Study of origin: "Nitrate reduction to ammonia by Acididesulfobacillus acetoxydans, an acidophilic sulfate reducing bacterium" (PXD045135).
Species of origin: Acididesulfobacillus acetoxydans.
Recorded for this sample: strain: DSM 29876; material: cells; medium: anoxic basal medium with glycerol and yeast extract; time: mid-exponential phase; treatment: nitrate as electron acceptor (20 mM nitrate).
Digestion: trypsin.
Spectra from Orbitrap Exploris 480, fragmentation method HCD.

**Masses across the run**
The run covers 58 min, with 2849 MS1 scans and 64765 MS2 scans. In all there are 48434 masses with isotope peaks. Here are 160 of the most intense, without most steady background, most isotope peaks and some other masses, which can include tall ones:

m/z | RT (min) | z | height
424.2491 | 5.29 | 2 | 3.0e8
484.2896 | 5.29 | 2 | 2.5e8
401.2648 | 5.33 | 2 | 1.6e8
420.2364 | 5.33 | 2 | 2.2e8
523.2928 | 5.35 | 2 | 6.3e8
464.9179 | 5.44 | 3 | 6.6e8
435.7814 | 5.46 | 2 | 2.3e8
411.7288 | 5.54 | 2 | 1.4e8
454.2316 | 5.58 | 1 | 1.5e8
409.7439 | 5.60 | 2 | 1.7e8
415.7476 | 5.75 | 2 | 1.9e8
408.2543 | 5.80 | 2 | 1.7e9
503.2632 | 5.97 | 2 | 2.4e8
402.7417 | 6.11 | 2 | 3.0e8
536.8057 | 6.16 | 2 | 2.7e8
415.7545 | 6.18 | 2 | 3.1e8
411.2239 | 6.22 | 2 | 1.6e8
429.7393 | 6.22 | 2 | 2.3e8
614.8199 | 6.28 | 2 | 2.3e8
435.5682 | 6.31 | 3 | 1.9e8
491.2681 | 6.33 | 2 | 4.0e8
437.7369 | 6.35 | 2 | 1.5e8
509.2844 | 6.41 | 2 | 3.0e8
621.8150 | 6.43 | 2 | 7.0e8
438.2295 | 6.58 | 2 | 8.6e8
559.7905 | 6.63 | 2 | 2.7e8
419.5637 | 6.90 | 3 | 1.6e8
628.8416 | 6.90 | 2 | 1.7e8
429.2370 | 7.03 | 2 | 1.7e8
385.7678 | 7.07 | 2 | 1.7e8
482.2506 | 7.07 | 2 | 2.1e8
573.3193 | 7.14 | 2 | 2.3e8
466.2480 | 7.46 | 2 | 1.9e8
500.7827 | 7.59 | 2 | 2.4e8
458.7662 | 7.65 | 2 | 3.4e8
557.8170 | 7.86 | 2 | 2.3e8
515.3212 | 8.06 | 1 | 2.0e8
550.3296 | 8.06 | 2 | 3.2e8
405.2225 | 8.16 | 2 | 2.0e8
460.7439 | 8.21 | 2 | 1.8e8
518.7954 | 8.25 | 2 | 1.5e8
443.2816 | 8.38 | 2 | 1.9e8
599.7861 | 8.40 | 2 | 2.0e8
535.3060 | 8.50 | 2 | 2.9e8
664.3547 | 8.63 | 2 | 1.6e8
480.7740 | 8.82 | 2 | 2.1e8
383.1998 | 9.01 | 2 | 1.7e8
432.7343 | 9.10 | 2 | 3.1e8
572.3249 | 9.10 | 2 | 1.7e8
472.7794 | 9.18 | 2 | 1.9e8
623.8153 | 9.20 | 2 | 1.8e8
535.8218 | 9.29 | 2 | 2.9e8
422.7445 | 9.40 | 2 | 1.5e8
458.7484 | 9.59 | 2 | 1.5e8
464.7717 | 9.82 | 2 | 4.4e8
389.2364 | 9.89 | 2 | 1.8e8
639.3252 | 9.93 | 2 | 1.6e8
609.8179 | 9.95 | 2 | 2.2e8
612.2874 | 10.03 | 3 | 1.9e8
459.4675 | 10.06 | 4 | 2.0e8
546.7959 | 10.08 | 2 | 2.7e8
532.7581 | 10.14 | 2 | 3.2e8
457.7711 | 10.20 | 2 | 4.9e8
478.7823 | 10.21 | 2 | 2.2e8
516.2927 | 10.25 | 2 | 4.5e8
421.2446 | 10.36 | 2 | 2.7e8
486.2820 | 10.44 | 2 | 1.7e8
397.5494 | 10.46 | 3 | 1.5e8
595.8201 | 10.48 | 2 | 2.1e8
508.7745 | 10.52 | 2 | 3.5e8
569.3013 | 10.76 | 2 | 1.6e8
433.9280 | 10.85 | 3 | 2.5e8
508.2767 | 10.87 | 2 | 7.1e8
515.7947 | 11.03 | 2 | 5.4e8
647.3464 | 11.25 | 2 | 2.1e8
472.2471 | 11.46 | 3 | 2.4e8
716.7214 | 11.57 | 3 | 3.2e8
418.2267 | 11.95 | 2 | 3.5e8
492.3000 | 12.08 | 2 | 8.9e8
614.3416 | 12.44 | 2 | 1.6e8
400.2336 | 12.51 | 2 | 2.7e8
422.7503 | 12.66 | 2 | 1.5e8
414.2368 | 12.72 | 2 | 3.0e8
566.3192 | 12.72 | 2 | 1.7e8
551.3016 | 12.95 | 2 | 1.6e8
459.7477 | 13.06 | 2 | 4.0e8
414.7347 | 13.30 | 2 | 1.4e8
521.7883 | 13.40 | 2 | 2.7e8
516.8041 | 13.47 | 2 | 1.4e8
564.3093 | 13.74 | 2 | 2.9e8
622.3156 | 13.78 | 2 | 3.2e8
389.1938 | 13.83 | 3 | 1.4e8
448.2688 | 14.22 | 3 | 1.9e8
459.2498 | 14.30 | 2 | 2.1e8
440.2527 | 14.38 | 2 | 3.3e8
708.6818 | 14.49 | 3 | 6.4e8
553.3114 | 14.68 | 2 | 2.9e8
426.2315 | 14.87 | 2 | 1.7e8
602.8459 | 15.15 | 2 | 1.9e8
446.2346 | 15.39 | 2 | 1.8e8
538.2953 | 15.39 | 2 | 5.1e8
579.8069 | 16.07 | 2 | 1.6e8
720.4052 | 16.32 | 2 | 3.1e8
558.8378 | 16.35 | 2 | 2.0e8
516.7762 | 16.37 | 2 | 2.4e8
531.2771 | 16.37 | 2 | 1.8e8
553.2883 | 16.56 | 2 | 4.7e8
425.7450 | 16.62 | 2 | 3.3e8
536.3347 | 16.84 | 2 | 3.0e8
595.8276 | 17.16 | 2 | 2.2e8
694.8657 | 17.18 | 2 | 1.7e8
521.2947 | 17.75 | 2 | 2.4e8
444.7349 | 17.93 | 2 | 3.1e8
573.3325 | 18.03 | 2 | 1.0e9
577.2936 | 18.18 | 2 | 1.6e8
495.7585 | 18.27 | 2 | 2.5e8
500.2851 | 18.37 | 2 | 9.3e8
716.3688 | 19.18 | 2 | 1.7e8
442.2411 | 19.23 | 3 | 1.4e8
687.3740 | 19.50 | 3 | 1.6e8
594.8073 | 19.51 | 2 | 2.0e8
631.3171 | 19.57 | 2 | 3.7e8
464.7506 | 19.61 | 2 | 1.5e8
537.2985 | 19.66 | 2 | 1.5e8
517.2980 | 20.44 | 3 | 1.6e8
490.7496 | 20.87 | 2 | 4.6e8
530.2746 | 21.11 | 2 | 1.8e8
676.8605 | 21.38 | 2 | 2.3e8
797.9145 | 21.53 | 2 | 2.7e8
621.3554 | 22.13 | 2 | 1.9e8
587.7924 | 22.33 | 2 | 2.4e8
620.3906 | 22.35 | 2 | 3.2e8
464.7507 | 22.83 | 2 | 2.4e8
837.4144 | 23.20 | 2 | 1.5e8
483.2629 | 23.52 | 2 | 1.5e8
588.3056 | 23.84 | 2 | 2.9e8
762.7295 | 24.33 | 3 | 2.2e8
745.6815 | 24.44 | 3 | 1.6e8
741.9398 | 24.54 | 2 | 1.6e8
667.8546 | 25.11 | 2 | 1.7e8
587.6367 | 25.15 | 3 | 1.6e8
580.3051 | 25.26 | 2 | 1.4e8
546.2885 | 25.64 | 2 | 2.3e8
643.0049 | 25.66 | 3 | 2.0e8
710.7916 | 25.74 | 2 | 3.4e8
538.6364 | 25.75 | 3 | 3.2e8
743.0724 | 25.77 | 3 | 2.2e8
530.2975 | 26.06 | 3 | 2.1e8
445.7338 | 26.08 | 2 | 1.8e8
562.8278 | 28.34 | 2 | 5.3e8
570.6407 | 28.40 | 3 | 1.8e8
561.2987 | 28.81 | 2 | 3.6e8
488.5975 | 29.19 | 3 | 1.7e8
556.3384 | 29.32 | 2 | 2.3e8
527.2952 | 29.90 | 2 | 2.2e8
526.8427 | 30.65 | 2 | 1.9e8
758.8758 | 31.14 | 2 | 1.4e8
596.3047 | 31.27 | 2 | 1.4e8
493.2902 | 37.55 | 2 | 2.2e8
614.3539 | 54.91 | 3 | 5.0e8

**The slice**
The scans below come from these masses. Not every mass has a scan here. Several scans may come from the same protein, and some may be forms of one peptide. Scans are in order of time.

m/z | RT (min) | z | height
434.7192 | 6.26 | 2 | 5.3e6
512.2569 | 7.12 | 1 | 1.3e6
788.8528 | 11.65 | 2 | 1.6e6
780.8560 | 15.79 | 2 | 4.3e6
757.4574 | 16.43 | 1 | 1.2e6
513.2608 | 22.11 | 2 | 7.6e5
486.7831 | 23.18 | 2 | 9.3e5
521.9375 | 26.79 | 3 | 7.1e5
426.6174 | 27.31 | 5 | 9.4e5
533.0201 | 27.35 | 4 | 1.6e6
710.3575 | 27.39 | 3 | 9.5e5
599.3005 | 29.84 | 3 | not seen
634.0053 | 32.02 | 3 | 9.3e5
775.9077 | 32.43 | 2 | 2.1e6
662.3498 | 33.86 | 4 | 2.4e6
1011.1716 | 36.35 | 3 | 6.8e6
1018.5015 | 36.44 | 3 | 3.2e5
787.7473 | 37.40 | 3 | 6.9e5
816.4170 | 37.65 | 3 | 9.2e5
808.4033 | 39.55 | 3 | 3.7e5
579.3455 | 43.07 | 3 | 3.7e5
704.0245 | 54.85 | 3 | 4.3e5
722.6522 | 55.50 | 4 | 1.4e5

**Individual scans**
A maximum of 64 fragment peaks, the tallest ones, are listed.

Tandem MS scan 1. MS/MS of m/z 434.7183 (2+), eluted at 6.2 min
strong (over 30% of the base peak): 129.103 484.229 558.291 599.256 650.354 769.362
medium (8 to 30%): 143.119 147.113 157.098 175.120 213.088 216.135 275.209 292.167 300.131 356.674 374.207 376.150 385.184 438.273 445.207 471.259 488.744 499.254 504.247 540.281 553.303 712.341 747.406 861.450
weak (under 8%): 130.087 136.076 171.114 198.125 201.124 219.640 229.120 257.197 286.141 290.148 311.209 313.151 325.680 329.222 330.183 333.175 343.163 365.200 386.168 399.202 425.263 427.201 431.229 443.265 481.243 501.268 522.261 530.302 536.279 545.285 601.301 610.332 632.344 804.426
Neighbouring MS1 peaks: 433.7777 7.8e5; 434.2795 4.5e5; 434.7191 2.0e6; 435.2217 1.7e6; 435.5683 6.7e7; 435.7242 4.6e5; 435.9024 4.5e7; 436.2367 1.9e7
Peptide: VGLDGHDR, very high, 99%
Fragment matches: a2 at 129.103, y7 at 769.362, y5 at 599.256, y4 at 484.229, y7++ at 385.184, y6 at 712.341, y1 at 175.120, y6++ at 356.674, y5++ at 300.131, b2 at 157.098, int. GLDG at 343.163, int. GLD at 286.141, y2 at 290.148
Likely interfering peptide: SKIDGGPPDYKK, 3+, precursor 435.57. Ions: y1 at 147.113, b2 at 216.135, y2 at 275.209, b3 at 329.222, y3 at 438.273, b5 at 501.268, y4 at 553.303, b6 at 558.291, y5 at 650.354, y6 at 747.406, y7 at 804.426, y8 at 861.450

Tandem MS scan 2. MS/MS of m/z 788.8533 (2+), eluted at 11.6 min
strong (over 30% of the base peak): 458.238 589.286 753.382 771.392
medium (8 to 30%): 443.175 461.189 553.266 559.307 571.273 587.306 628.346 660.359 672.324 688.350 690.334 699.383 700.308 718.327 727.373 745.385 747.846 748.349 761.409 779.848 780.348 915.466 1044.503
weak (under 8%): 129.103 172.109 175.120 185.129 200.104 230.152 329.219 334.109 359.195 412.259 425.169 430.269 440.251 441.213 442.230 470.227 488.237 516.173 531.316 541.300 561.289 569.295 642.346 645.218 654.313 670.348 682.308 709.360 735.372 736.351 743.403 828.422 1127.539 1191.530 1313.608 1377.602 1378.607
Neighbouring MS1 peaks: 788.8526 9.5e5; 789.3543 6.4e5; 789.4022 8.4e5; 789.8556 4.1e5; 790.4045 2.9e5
Peptide: QAGEM[Oxidation]ESEAGIPGER, very high, 99%
Fragment matches: y4 at 458.238, precursor-NH3++ at 780.348, precursor-H2O++ at 779.848, y9 at 915.466, y6 at 628.346, y7 at 699.383, y10 at 1044.503, y8 at 828.422, y4-NH3 at 441.213, b6-NH3 at 645.218, y1 at 175.120, b2 at 200.104, y13-CH4SO at 1313.608, int. GEM[Oxidation] at 334.109, y13 M+1 at 1378.607, y11 at 1191.530, a2 at 172.109, y13 at 1377.602, y11-CH4SO at 1127.539

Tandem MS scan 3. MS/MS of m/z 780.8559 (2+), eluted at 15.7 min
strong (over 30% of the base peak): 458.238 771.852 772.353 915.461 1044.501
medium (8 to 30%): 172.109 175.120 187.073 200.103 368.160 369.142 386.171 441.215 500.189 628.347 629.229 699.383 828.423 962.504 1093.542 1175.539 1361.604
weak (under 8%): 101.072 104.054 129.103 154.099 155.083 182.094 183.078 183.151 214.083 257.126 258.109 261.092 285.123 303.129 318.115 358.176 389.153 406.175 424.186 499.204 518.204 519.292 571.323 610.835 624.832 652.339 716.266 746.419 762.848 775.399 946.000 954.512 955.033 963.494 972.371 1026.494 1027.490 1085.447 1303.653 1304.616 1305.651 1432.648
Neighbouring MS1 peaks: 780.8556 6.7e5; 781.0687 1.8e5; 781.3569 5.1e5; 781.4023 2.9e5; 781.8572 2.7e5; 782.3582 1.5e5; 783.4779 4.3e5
Against scan 2, this peptide measures about 15.99 Da lighter. The peaks in common include scan 2's b2, y1, y4, y6, y7, y8, y9 and y10. Shifted by that mass: scan 2's y11 to 1175.539, y13 to 1361.604.
Peptide: QAGEMESEAGIPGER, very high, 99%
Fragment matches: y4 at 458.238, precursor-NH3++ at 772.353, precursor-H2O++ at 771.852, y9 at 915.461, y10 at 1044.501, b4-NH3 at 369.142, y7 at 699.383, y6 at 628.347, y11 at 1175.539, y13 at 1361.604, int. GE at 187.073, y8 at 828.423, b5-NH3 at 500.189, a2 at 172.109, y1 at 175.120, b2 at 200.103, y4-NH3 at 441.215, b4-H2O at 368.160, b6-NH3 at 629.229, b4 at 386.171, int. EM at 261.092, b2-H2O at 182.094, b3 at 257.126, int. AGEM at 389.153, b7-NH3 at 716.266, int. PG at 155.083, a4 at 358.176, b2-NH3 at 183.078, a1 at 101.072, y5 at 571.323, int. GEM at 318.115, y14 at 1432.648, imm(M) at 104.054, int. AGE at 258.109, y10-H2O M+1 at 1027.490, y10-H2O at 1026.494, b10-H2O at 972.371, b5-H2O at 499.204

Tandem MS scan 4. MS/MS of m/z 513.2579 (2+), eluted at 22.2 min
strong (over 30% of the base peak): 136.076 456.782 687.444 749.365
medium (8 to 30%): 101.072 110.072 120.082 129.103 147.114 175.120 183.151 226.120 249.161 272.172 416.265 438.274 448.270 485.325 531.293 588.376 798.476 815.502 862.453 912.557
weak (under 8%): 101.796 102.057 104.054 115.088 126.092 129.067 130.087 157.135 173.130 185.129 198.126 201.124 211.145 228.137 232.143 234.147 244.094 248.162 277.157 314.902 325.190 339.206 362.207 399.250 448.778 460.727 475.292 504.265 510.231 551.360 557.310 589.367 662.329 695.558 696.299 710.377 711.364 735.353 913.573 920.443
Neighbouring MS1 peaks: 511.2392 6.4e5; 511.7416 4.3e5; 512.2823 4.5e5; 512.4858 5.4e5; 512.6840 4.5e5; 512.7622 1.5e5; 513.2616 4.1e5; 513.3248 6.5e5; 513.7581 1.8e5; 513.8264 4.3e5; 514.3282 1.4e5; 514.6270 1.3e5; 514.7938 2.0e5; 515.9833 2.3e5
Peptide: YLSMDAGLR, high, 90%
Fragment matches: y7 at 749.365, imm(Y) at 136.076, a2 at 249.161, y4 at 416.265, y1 at 175.120, y8 at 862.453, y5 at 531.293, b2 at 277.157, y6 at 662.329, imm(M) at 104.054, int. DAG at 244.094
Likely interfering peptide: LPQVLLNTK, 2+, precursor 513.32. Ions: y1 at 147.114, b2 at 211.145, y2 at 248.162, b3 at 339.206, y3 at 362.207, b4 at 438.274, y4 at 475.292, b5 at 551.360, y5 at 588.376, y6 at 687.444, y7 at 815.502, y8 at 912.557

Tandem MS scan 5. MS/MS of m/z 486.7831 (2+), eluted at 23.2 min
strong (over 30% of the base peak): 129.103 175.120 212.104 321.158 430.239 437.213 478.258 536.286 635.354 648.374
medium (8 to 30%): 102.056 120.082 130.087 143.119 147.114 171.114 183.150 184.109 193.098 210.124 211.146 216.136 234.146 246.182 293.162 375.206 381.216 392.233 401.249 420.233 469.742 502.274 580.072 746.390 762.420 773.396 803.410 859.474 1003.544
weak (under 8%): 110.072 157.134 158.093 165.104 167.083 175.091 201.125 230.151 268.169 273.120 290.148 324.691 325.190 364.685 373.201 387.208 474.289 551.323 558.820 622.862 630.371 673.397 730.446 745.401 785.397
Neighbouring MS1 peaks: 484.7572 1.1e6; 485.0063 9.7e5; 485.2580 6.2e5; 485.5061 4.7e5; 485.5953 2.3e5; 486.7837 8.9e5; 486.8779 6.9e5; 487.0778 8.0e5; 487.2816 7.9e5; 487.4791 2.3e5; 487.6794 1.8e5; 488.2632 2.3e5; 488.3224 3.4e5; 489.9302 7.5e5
Peptide: LPNPGIFSK, very high, 99%
Fragment matches: y6 at 648.374, y1-H2O at 129.103, y8++ at 430.239, y7 at 762.420, y1 at 147.114, y8 at 859.474, y3 at 381.216, imm(F) at 120.082, y2-H2O at 216.136, y1-NH3 at 130.087, b2 at 211.146, a2 at 183.150, y2 at 234.146, b3 at 325.190, y6++ at 324.691, y5 at 551.323, y6-H2O at 630.371, y7-NH3++ at 373.201, int. PGI at 268.169, y7-NH3 at 745.401

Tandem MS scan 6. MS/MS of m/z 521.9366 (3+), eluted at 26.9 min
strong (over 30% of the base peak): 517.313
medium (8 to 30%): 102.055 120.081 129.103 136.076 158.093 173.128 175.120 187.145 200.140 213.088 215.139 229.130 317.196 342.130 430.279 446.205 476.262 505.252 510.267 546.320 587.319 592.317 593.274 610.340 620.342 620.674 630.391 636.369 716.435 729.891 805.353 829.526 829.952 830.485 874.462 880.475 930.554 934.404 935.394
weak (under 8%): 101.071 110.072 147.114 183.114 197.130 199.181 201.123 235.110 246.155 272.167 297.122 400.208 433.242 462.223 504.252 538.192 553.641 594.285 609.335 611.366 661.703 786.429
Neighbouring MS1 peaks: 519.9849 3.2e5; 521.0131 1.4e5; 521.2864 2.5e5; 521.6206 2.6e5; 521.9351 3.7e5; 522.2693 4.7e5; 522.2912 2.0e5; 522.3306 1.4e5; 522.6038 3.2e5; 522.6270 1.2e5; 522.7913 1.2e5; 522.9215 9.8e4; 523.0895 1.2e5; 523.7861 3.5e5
Peptide: KMADFPDEISLAAR, very high, 99%
Fragment matches: y5 at 517.313, b8 at 934.404, y3 at 317.196, y4 at 430.279, y1 at 175.120, y6 at 630.391, b5 at 593.274, b7 at 805.353, imm(F) at 120.081, int. PDE at 342.130, imm(E) at 102.055, y8 at 874.462, y1-NH3 at 158.093, b4 at 446.205, y2-NH3 at 229.130, y2 at 246.155

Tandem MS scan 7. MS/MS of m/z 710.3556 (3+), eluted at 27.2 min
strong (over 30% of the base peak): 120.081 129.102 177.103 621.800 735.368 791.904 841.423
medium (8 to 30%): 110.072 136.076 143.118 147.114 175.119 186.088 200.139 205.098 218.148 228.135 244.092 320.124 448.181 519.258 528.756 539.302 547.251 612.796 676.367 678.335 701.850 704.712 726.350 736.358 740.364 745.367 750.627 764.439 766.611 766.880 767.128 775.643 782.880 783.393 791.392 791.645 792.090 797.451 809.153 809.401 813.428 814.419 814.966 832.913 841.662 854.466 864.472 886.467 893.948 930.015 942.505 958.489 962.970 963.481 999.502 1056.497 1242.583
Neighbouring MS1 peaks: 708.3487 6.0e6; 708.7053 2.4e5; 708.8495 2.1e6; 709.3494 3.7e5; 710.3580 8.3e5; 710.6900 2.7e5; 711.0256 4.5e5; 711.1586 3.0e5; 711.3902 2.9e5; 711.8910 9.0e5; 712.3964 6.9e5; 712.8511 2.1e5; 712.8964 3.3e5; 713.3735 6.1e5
Peptide: GFDQVINIWGADHHGHVAR, very high, 99%
Fragment matches: y14++ at 791.904, y11++ at 621.800, a2 at 177.103, y13++ at 735.368, y15++ at 841.423, imm(F) at 120.081, y1 at 175.119, y10++ at 528.756, int. DQ at 244.092, y10 at 1056.497, y12++ at 678.335, y5 at 539.302, b2 at 205.098, imm(H) at 110.072, int. QV at 228.135, b3 at 320.124, y11 at 1242.583, y7 at 813.428, y17++ M+1 at 963.481, a5 at 519.258, y6 at 676.367, b4 at 448.181, y14-NH3++ at 783.393, y15-NH3++ at 832.913, y13-H2O++ at 726.350, int. QV-CO at 200.139, y17++ at 962.970, b5 at 547.251, y9 at 999.502, y11-H2O++ at 612.796

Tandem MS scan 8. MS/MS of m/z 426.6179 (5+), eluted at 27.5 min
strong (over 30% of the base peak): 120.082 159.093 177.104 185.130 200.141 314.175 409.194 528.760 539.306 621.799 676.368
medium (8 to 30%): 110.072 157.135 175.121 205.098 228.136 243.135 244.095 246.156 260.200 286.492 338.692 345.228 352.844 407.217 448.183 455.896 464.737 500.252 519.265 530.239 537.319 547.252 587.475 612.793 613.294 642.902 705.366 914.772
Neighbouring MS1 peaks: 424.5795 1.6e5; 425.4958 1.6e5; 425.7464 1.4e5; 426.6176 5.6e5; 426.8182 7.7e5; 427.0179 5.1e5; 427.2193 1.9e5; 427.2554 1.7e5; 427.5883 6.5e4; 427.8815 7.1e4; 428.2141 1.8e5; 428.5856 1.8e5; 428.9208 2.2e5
The same neutral mass as scan 7, in a different charge state and at about the same time. Recurring here: scan 7's b2, b4, b5, y1, y5, y6, y10++ and y11++.
Peptide: GFDQVINIWGADHHGHVAR, very high, 99%
Fragment matches: y10++ at 528.760, y11++ at 621.799, imm(F) at 120.082, a2 at 177.104, imm(W) at 159.093, int. QV-CO at 200.141, y5 at 539.306, y6 at 676.368, y10+++ at 352.844, y1 at 175.121, int. QV at 228.136, y11-NH3++ at 613.294, int. DQ at 244.095, y11-H2O++ at 612.793, b2 at 205.098, imm(H) at 110.072, y7++ at 407.217, y3 at 345.228, y9++ at 500.252, y6++ at 338.692, y2 at 246.156, y8++ at 464.737, b5 at 547.252, b4 at 448.183

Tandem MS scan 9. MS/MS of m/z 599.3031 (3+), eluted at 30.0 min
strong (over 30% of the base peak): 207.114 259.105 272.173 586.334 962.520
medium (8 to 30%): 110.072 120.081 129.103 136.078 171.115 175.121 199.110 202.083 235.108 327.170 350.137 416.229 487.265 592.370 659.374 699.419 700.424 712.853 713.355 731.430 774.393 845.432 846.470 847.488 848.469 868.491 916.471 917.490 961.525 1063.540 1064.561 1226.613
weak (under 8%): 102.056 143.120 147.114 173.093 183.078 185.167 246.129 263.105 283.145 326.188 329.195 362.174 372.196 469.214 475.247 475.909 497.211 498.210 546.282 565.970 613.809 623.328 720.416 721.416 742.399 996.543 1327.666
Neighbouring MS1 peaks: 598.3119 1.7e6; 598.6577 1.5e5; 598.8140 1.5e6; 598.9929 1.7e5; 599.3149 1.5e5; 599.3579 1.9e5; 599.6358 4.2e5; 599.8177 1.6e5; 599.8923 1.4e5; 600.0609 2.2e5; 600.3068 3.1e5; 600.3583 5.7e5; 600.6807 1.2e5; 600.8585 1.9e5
Peptide: SNGIPTYFAADIAYHR, very high, 99%
Fragment matches: b3 at 259.105, imm(F) at 120.081, y8 at 916.471, y12++ M+1 at 713.355, y7 at 845.432, b2 at 202.083, y6 at 774.393, y9 at 1063.540, y12++ at 712.853, imm(H) at 110.072, y10 at 1226.613, y1 at 175.121, y5 at 659.374, imm(Y) at 136.078, y3 at 475.247, y4 at 546.282, int. PTY at 362.174, y11 at 1327.666, b4 at 372.196, y10++ at 613.809
Likely interfering peptide: SFDFIVASGPR, 2+, precursor 598.31. Ions: b2 at 235.108, y2 at 272.173, y3 at 329.195, b3 at 350.137, y4 at 416.229, y5 at 487.265, b4 at 497.211, y6 at 586.334, y7 at 699.419

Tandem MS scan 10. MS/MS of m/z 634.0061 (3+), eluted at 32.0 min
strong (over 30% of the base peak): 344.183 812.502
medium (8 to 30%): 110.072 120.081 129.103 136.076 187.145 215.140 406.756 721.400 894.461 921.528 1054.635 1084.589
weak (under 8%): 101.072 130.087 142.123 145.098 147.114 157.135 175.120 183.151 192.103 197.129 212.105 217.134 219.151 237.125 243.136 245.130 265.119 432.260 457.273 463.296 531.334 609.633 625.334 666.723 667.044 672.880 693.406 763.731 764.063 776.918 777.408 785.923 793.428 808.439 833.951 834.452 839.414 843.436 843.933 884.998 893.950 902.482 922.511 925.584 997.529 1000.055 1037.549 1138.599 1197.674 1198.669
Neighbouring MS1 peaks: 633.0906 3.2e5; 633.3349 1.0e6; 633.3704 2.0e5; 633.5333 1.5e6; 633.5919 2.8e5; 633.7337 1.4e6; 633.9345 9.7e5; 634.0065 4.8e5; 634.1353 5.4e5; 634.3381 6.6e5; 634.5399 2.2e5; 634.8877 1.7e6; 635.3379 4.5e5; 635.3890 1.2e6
Peptide: ITDEPFIYLDKNYIR, very high, 99%
Fragment matches: a2 at 187.145, b2 at 215.140, y11++ at 721.400, imm(Y) at 136.076, y8 at 1084.589, imm(F) at 120.081, y7 at 921.528, y6 at 808.439, y13++ M+1 at 843.933, y5 at 693.406, y1 at 175.120, y13++ at 843.436, y12++ at 785.923, y12-NH3++ at 777.408, y14++ at 893.950, y9 M+1 at 1198.669, y9 at 1197.674, y10++ at 672.880, y12-H2O++ at 776.918, b2-H2O at 197.129
Likely interfering peptide: TLEIPAIVGTVR, 2+, precursor 634.89. Ions: b3 at 344.183, y4 at 432.260, y8 at 812.502, y9 at 925.584, y10 at 1054.635

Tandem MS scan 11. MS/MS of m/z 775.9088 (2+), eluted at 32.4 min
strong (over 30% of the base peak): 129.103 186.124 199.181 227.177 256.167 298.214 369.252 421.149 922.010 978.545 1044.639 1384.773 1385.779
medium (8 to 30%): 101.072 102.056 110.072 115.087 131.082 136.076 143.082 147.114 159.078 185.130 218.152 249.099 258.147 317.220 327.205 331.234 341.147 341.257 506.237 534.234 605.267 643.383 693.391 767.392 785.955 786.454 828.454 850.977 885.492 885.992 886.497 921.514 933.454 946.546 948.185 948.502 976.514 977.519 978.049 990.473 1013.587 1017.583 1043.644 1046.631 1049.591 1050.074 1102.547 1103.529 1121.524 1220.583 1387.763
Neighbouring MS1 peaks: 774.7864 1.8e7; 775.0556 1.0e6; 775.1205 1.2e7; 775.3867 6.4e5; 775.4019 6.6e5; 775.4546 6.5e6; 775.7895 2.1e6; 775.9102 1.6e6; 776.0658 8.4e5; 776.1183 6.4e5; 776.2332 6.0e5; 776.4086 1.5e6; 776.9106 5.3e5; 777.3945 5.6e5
Peptide: [Gln->pyro-Glu]-QHGDLATNLGMVLAK, very high, 99%
Fragment matches: y1-H2O at 129.103, b4 at 421.149, y2 at 218.152, b5 at 534.234, y10 at 1017.583, y9 at 946.546, b2 at 249.099, y1 at 147.114, a5 at 506.237, b6 at 605.267, b10 at 990.473, b12 at 1220.583, precursor-NH3++ at 767.392, y3 at 331.234, imm(H) at 110.072, imm(Q) at 101.072, b11 at 1121.524, b9 at 933.454

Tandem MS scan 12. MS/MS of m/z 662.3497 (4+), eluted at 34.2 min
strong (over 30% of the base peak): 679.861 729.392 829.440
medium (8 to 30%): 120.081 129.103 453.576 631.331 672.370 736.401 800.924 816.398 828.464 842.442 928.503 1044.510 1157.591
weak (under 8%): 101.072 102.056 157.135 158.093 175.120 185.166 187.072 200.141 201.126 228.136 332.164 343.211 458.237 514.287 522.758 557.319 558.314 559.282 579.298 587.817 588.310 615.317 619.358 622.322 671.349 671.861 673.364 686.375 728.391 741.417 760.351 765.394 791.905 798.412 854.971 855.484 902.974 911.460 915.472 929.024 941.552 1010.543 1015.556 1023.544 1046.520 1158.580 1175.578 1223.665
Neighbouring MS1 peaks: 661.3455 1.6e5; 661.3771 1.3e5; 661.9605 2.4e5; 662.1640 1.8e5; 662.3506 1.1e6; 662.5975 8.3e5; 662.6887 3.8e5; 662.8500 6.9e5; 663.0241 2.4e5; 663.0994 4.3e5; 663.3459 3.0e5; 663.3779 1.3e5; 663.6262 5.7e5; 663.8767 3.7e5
Peptide: AKTQGELNFGELPSFVLEEPRER, very high, 99%
Fragment matches: y11++ at 679.861, y14++ at 829.440, imm(F) at 120.081, y12++ at 736.401, y11+++ at 453.576, y10++ at 631.331, b8 at 842.442, y9-NH3 at 1157.591, y13++ at 800.924, y7 at 928.503, y21+++ at 816.398, imm(E) at 102.056, y15++ at 902.974, b11 at 1175.578, y4 at 557.319, y1 at 175.120, b6 at 615.317, y9++ at 587.817, y11-NH3++ at 671.349, b2 at 200.141, b10 at 1046.520, imm(Q) at 101.072, b7 at 728.391, y9-NH3++ at 579.298, int. GE at 187.072, y5 at 686.375, y8++ at 514.287, int. LN at 228.136, y13-H2O++ at 791.905, y1-NH3 at 158.093, int. PSFVLE at 673.364, y10-H2O++ at 622.322, y7-NH3 at 911.460, y8-NH3 at 1010.543, int. PSF at 332.164

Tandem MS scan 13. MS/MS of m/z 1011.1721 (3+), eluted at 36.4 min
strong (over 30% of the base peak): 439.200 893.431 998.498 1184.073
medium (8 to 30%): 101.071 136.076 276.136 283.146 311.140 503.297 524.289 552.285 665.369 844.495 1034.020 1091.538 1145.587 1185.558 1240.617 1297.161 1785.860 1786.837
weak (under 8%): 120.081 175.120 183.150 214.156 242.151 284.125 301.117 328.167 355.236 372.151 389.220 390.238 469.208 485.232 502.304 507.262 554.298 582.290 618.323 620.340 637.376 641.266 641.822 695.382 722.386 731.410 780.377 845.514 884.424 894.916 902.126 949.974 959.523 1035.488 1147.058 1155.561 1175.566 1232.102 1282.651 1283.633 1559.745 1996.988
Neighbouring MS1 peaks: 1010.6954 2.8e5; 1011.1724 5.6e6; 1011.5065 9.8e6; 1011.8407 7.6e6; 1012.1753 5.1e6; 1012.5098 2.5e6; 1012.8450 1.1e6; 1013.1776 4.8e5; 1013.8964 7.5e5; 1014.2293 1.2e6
Peptide: YFQILGQDAPIPEGGYHGEDLLDTVQR, very high, 99%
Fragment matches: y16++ at 893.431, b3 at 439.200, y22++ at 1184.073, y18++ at 998.498, y19++ at 1034.020, b4 at 552.285, imm(Q) at 101.071, y23++ at 1240.617, y16 at 1785.860, y4 at 503.297, a2 at 283.146, y10 at 1145.587, y20++ at 1091.538, b2 at 311.140, imm(Y) at 136.076, int. FQ at 276.136, y7 at 844.495, y24++ at 1297.161, a4 at 524.289, b5 at 665.369, y11 at 1282.651, int. QI-CO at 214.156, y21-NH3++ at 1147.058, y14++ at 780.377, y22-NH3++ at 1175.566, int. QI at 242.151, int. FQI at 389.220, y5 at 618.323, y14 at 1559.745, y1 at 175.120, y21++ at 1155.561, y8 at 959.523, y16-H2O++ at 884.424, a5 at 637.376, int. GQDA at 372.151, y23-NH3++ at 1232.102, y11++ at 641.822, int. GQD at 301.117, y6 at 731.410, int. QIL at 355.236, int. FQIL at 502.304, imm(F) at 120.081, b6 at 722.386, int. DAP at 284.125, y17++ at 949.974

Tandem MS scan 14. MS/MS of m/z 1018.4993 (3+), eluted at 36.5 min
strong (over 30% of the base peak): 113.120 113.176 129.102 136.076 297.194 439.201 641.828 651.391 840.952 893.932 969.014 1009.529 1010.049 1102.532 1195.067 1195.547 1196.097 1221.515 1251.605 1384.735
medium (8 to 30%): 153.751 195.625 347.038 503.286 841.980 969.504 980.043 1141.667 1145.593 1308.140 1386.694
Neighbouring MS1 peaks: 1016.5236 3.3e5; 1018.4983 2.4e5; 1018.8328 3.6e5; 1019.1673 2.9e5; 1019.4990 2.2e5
Peptide: YFQILGQDAPIPEGGYHGEDLLDTVQR, carrying a sodium ion in place of a proton (+21.982 Da) at an undetermined site, low, 40%
Fragment matches: y22++ at 1195.067, y23++ at 1251.605, imm(Y) at 136.076, y11++ at 641.828, b3 at 439.201, y20++ at 1102.532, y10 at 1145.593, y4 at 503.286, y24++ at 1308.140

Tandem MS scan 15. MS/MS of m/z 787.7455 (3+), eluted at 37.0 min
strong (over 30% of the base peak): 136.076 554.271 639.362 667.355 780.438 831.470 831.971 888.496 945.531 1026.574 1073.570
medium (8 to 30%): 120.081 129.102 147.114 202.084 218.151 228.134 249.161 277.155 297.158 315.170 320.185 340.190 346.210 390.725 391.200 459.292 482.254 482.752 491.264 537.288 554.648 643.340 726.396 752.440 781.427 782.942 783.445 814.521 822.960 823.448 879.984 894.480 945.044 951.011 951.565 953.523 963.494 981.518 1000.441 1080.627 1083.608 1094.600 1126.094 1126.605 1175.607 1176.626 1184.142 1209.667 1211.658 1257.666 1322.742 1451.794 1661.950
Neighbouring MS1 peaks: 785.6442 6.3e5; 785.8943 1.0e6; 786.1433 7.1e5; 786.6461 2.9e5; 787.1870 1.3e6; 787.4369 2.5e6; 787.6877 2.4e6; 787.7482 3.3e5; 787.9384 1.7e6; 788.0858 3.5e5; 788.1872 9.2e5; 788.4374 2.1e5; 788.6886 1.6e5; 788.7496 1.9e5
Peptide: AKTQGELNFGELPSFVLEEPR, low, 60%
Fragment matches: y9 at 1073.570, y9++ at 537.288, y5 at 643.340, imm(F) at 120.081
Likely interfering peptide: GREPNIINSLYLNPLELEEHNLKLQAK, 4+, precursor 787.18. Ions: y1 at 147.114, y2 at 218.151, y3 at 346.210, y4 at 459.292, b5 at 554.271, b6 at 667.355, b7 at 780.438, b8 at 894.480, b9 at 981.518, b10 at 1094.600, b11 at 1257.666, y11 at 1322.742, y12 at 1451.794

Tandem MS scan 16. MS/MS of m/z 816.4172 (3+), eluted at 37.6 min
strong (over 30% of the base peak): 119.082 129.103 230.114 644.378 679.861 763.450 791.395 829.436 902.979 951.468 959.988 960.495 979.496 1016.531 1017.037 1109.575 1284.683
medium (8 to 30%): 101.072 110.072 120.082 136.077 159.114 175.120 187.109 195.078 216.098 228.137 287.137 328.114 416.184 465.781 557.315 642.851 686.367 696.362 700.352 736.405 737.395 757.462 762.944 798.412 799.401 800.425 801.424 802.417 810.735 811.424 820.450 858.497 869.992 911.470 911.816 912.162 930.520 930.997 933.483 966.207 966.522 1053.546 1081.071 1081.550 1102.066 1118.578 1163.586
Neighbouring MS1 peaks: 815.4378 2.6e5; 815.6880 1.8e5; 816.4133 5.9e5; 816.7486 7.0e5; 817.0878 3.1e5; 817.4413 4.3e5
Against scan 12, this peptide measures about 199.14 Da lighter. The peaks in common include that scan's y1, y4, y5, y11++, y12++, y14++ and y15++. Shifted by that mass: scan 12's b6 to 416.184 (b4 here).
Peptide: TQGELNFGELPSFVLEEPRER, very high, 99%
Fragment matches: y19++ at 1109.575, y16++ M+1 at 960.495, y14++ at 829.436, y17++ M+1 at 1017.037, y15++ at 902.979, y16++ at 959.988, b2 at 230.114, y11++ at 679.861, y17++ at 1016.531, y16-NH3++ at 951.468, y7-NH3 at 911.470, y1 at 175.120, precursor-NH3+++ at 810.735, b3 at 287.137, y12++ at 736.405, y4 at 557.315, b4 at 416.184, imm(F) at 120.082, imm(Q) at 101.072, y18++ at 1081.071, y5 at 686.367, int. LN at 228.137

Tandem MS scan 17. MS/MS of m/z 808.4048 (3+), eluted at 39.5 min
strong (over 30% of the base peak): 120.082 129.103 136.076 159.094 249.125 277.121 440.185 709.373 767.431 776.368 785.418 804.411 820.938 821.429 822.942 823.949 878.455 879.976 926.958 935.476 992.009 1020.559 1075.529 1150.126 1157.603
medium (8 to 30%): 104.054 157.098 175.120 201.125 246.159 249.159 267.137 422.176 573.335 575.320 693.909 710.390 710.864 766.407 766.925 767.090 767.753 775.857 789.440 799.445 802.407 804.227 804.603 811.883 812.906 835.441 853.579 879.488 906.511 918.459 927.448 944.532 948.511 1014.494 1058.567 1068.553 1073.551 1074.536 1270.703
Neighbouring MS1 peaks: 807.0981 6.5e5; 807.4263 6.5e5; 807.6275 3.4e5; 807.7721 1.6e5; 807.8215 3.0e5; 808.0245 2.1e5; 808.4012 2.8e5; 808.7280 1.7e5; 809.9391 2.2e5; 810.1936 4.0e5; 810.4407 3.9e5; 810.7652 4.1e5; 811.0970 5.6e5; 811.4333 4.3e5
Peptide: EFYINDAGNQIHNFALSLEAR isolated at M+1, very high, 99%
Fragment matches: imm(Y) at 136.076, y17++ at 935.476, a2 at 249.125, y10 at 1157.603, b2 at 277.121, imm(F) at 120.082, y9 at 1020.559, y16++ at 878.455, y15++ at 820.938, y18++ at 992.009, b3 at 440.185, y17-NH3++ at 926.958, y14++ at 785.418, y11 at 1270.703, y19++ at 1073.551, precursor-NH3+++ at 802.407, y2 at 246.159, int. LS at 201.125, y1 at 175.120, y8 at 906.511, b3-H2O at 422.176, y5 at 575.320

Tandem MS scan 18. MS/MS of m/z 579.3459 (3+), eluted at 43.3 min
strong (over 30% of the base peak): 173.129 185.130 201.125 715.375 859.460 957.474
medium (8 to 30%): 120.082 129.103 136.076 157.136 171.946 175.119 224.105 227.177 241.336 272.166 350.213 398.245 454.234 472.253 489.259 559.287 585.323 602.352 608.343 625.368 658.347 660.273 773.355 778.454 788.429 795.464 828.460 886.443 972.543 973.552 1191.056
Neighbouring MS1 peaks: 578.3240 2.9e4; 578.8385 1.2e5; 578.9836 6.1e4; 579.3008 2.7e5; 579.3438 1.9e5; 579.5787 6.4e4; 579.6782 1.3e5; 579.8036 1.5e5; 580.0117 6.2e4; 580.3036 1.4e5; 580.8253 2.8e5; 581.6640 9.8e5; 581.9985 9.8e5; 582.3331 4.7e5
Peptide: QVIANVLGILGVSAPER, very high, 99%
Fragment matches: y7 at 715.375, y5 at 559.287, y8 at 828.460, b8-NH3 at 778.454, y6 at 658.347, b8 at 795.464, b6-NH3 at 608.343, y4 at 472.253, b6 at 625.368, y1 at 175.119

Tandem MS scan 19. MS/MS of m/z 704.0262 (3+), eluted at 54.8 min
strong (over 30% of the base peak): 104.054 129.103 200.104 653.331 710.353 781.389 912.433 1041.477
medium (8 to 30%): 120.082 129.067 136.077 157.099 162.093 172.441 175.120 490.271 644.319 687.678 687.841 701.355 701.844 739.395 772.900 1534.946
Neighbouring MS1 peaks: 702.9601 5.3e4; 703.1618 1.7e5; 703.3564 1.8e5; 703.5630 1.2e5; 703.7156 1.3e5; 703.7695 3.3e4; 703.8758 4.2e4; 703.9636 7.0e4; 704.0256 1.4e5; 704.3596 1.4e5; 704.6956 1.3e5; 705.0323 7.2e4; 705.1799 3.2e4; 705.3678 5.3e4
Peptide: GAALGDSLASLLEMAGYEVSR, high, 90%
Fragment matches: y6 at 710.353, y7 at 781.389, y8 at 912.433, imm(M) at 104.054, y5 at 653.331, b3 at 200.104, y9 at 1041.477, imm(Y) at 136.077, y1 at 175.120, y4 at 490.271, b2 at 129.067

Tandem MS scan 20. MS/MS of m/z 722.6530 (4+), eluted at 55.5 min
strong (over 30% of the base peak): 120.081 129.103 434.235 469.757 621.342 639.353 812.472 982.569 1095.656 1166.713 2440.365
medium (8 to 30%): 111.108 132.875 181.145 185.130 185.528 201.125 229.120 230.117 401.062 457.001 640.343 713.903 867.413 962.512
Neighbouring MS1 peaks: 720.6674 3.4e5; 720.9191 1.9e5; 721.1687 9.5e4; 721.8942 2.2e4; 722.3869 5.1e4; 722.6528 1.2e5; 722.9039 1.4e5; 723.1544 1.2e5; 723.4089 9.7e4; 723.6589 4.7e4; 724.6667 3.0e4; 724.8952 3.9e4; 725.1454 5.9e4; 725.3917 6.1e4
Peptide: QTPAQIVEAALQEDVQAIGISILSGAHK, low, 60%
Fragment matches: y10 at 982.569, y8 at 812.472, y11 at 1095.656, b6 at 639.353, y1-H2O at 129.103, b6-H2O at 621.342, y12 at 1166.713, b2 at 230.117

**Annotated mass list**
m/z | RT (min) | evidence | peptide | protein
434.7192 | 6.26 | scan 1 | VGLDGHDR | Methylmalonyl-CoA mutase C-terminal domain protein (A0A8S0W8F5)
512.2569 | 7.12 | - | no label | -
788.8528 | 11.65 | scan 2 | QAGEM[Oxidation]ESEAGIPGER | argS
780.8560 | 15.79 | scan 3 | QAGEMESEAGIPGER | argS
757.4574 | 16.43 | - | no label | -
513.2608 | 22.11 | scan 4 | YLSMDAGLR | argS
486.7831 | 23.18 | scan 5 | LPNPGIFSK | Beta-galactosidase/beta-glucuronidase (A0A8S0Y4G2)
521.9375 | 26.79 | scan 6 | KMADFPDEISLAAR | argS
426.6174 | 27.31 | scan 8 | GFDQVINIWGADHHGHVAR | argS
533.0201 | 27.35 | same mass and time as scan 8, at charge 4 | GFDQVINIWGADHHGHVAR | argS
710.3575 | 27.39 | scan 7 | GFDQVINIWGADHHGHVAR | argS
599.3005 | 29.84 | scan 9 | SNGIPTYFAADIAYHR | argS
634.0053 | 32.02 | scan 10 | ITDEPFIYLDKNYIR | Nicotinate phosphoribosyltransferase/nicotinate-nucleotide diphosphorylase (Carboxylating) (A0A8S0W2R7)
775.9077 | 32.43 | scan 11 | [Gln->pyro-Glu]-QHGDLATNLGMVLAK | argS
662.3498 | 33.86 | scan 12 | AKTQGELNFGELPSFVLEEPRER | argS
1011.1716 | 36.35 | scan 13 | YFQILGQDAPIPEGGYHGEDLLDTVQR | argS
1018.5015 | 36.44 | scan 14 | YFQILGQDAPIPEGGYHGEDLLDTVQR plus a sodium ion in place of a proton (+21.982 Da), site not determined (only a guess) | argS, if the peptide is right
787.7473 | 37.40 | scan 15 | AKTQGELNFGELPSFVLEEPR (uncertain) | argS, if the peptide is right
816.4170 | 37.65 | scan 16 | TQGELNFGELPSFVLEEPRER | argS
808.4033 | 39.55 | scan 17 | EFYINDAGNQIHNFALSLEAR isolated at M+1 | argS
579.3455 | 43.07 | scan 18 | QVIANVLGILGVSAPER | argS
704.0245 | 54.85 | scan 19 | GAALGDSLASLLEMAGYEVSR | argS
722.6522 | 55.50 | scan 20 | QTPAQIVEAALQEDVQAIGISILSGAHK (uncertain) | Methylmalonyl-CoA mutase C-terminal domain protein (A0A8S0W8F5), if the peptide is right

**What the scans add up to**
- Scans 2, 3, 4, 6, 7, 8, 9, 11, 12, 13, 16, 17, 18 and 19: 12 peptides of Arginine--tRNA ligase (argS, A0A8S0W6D8). These scans cover residues 22-59, 148-216, 225-233, 313-328, 334-352, 453-467, 484-497 and 544-560 of its 561 residues. Scans 14 and 15 may belong here too.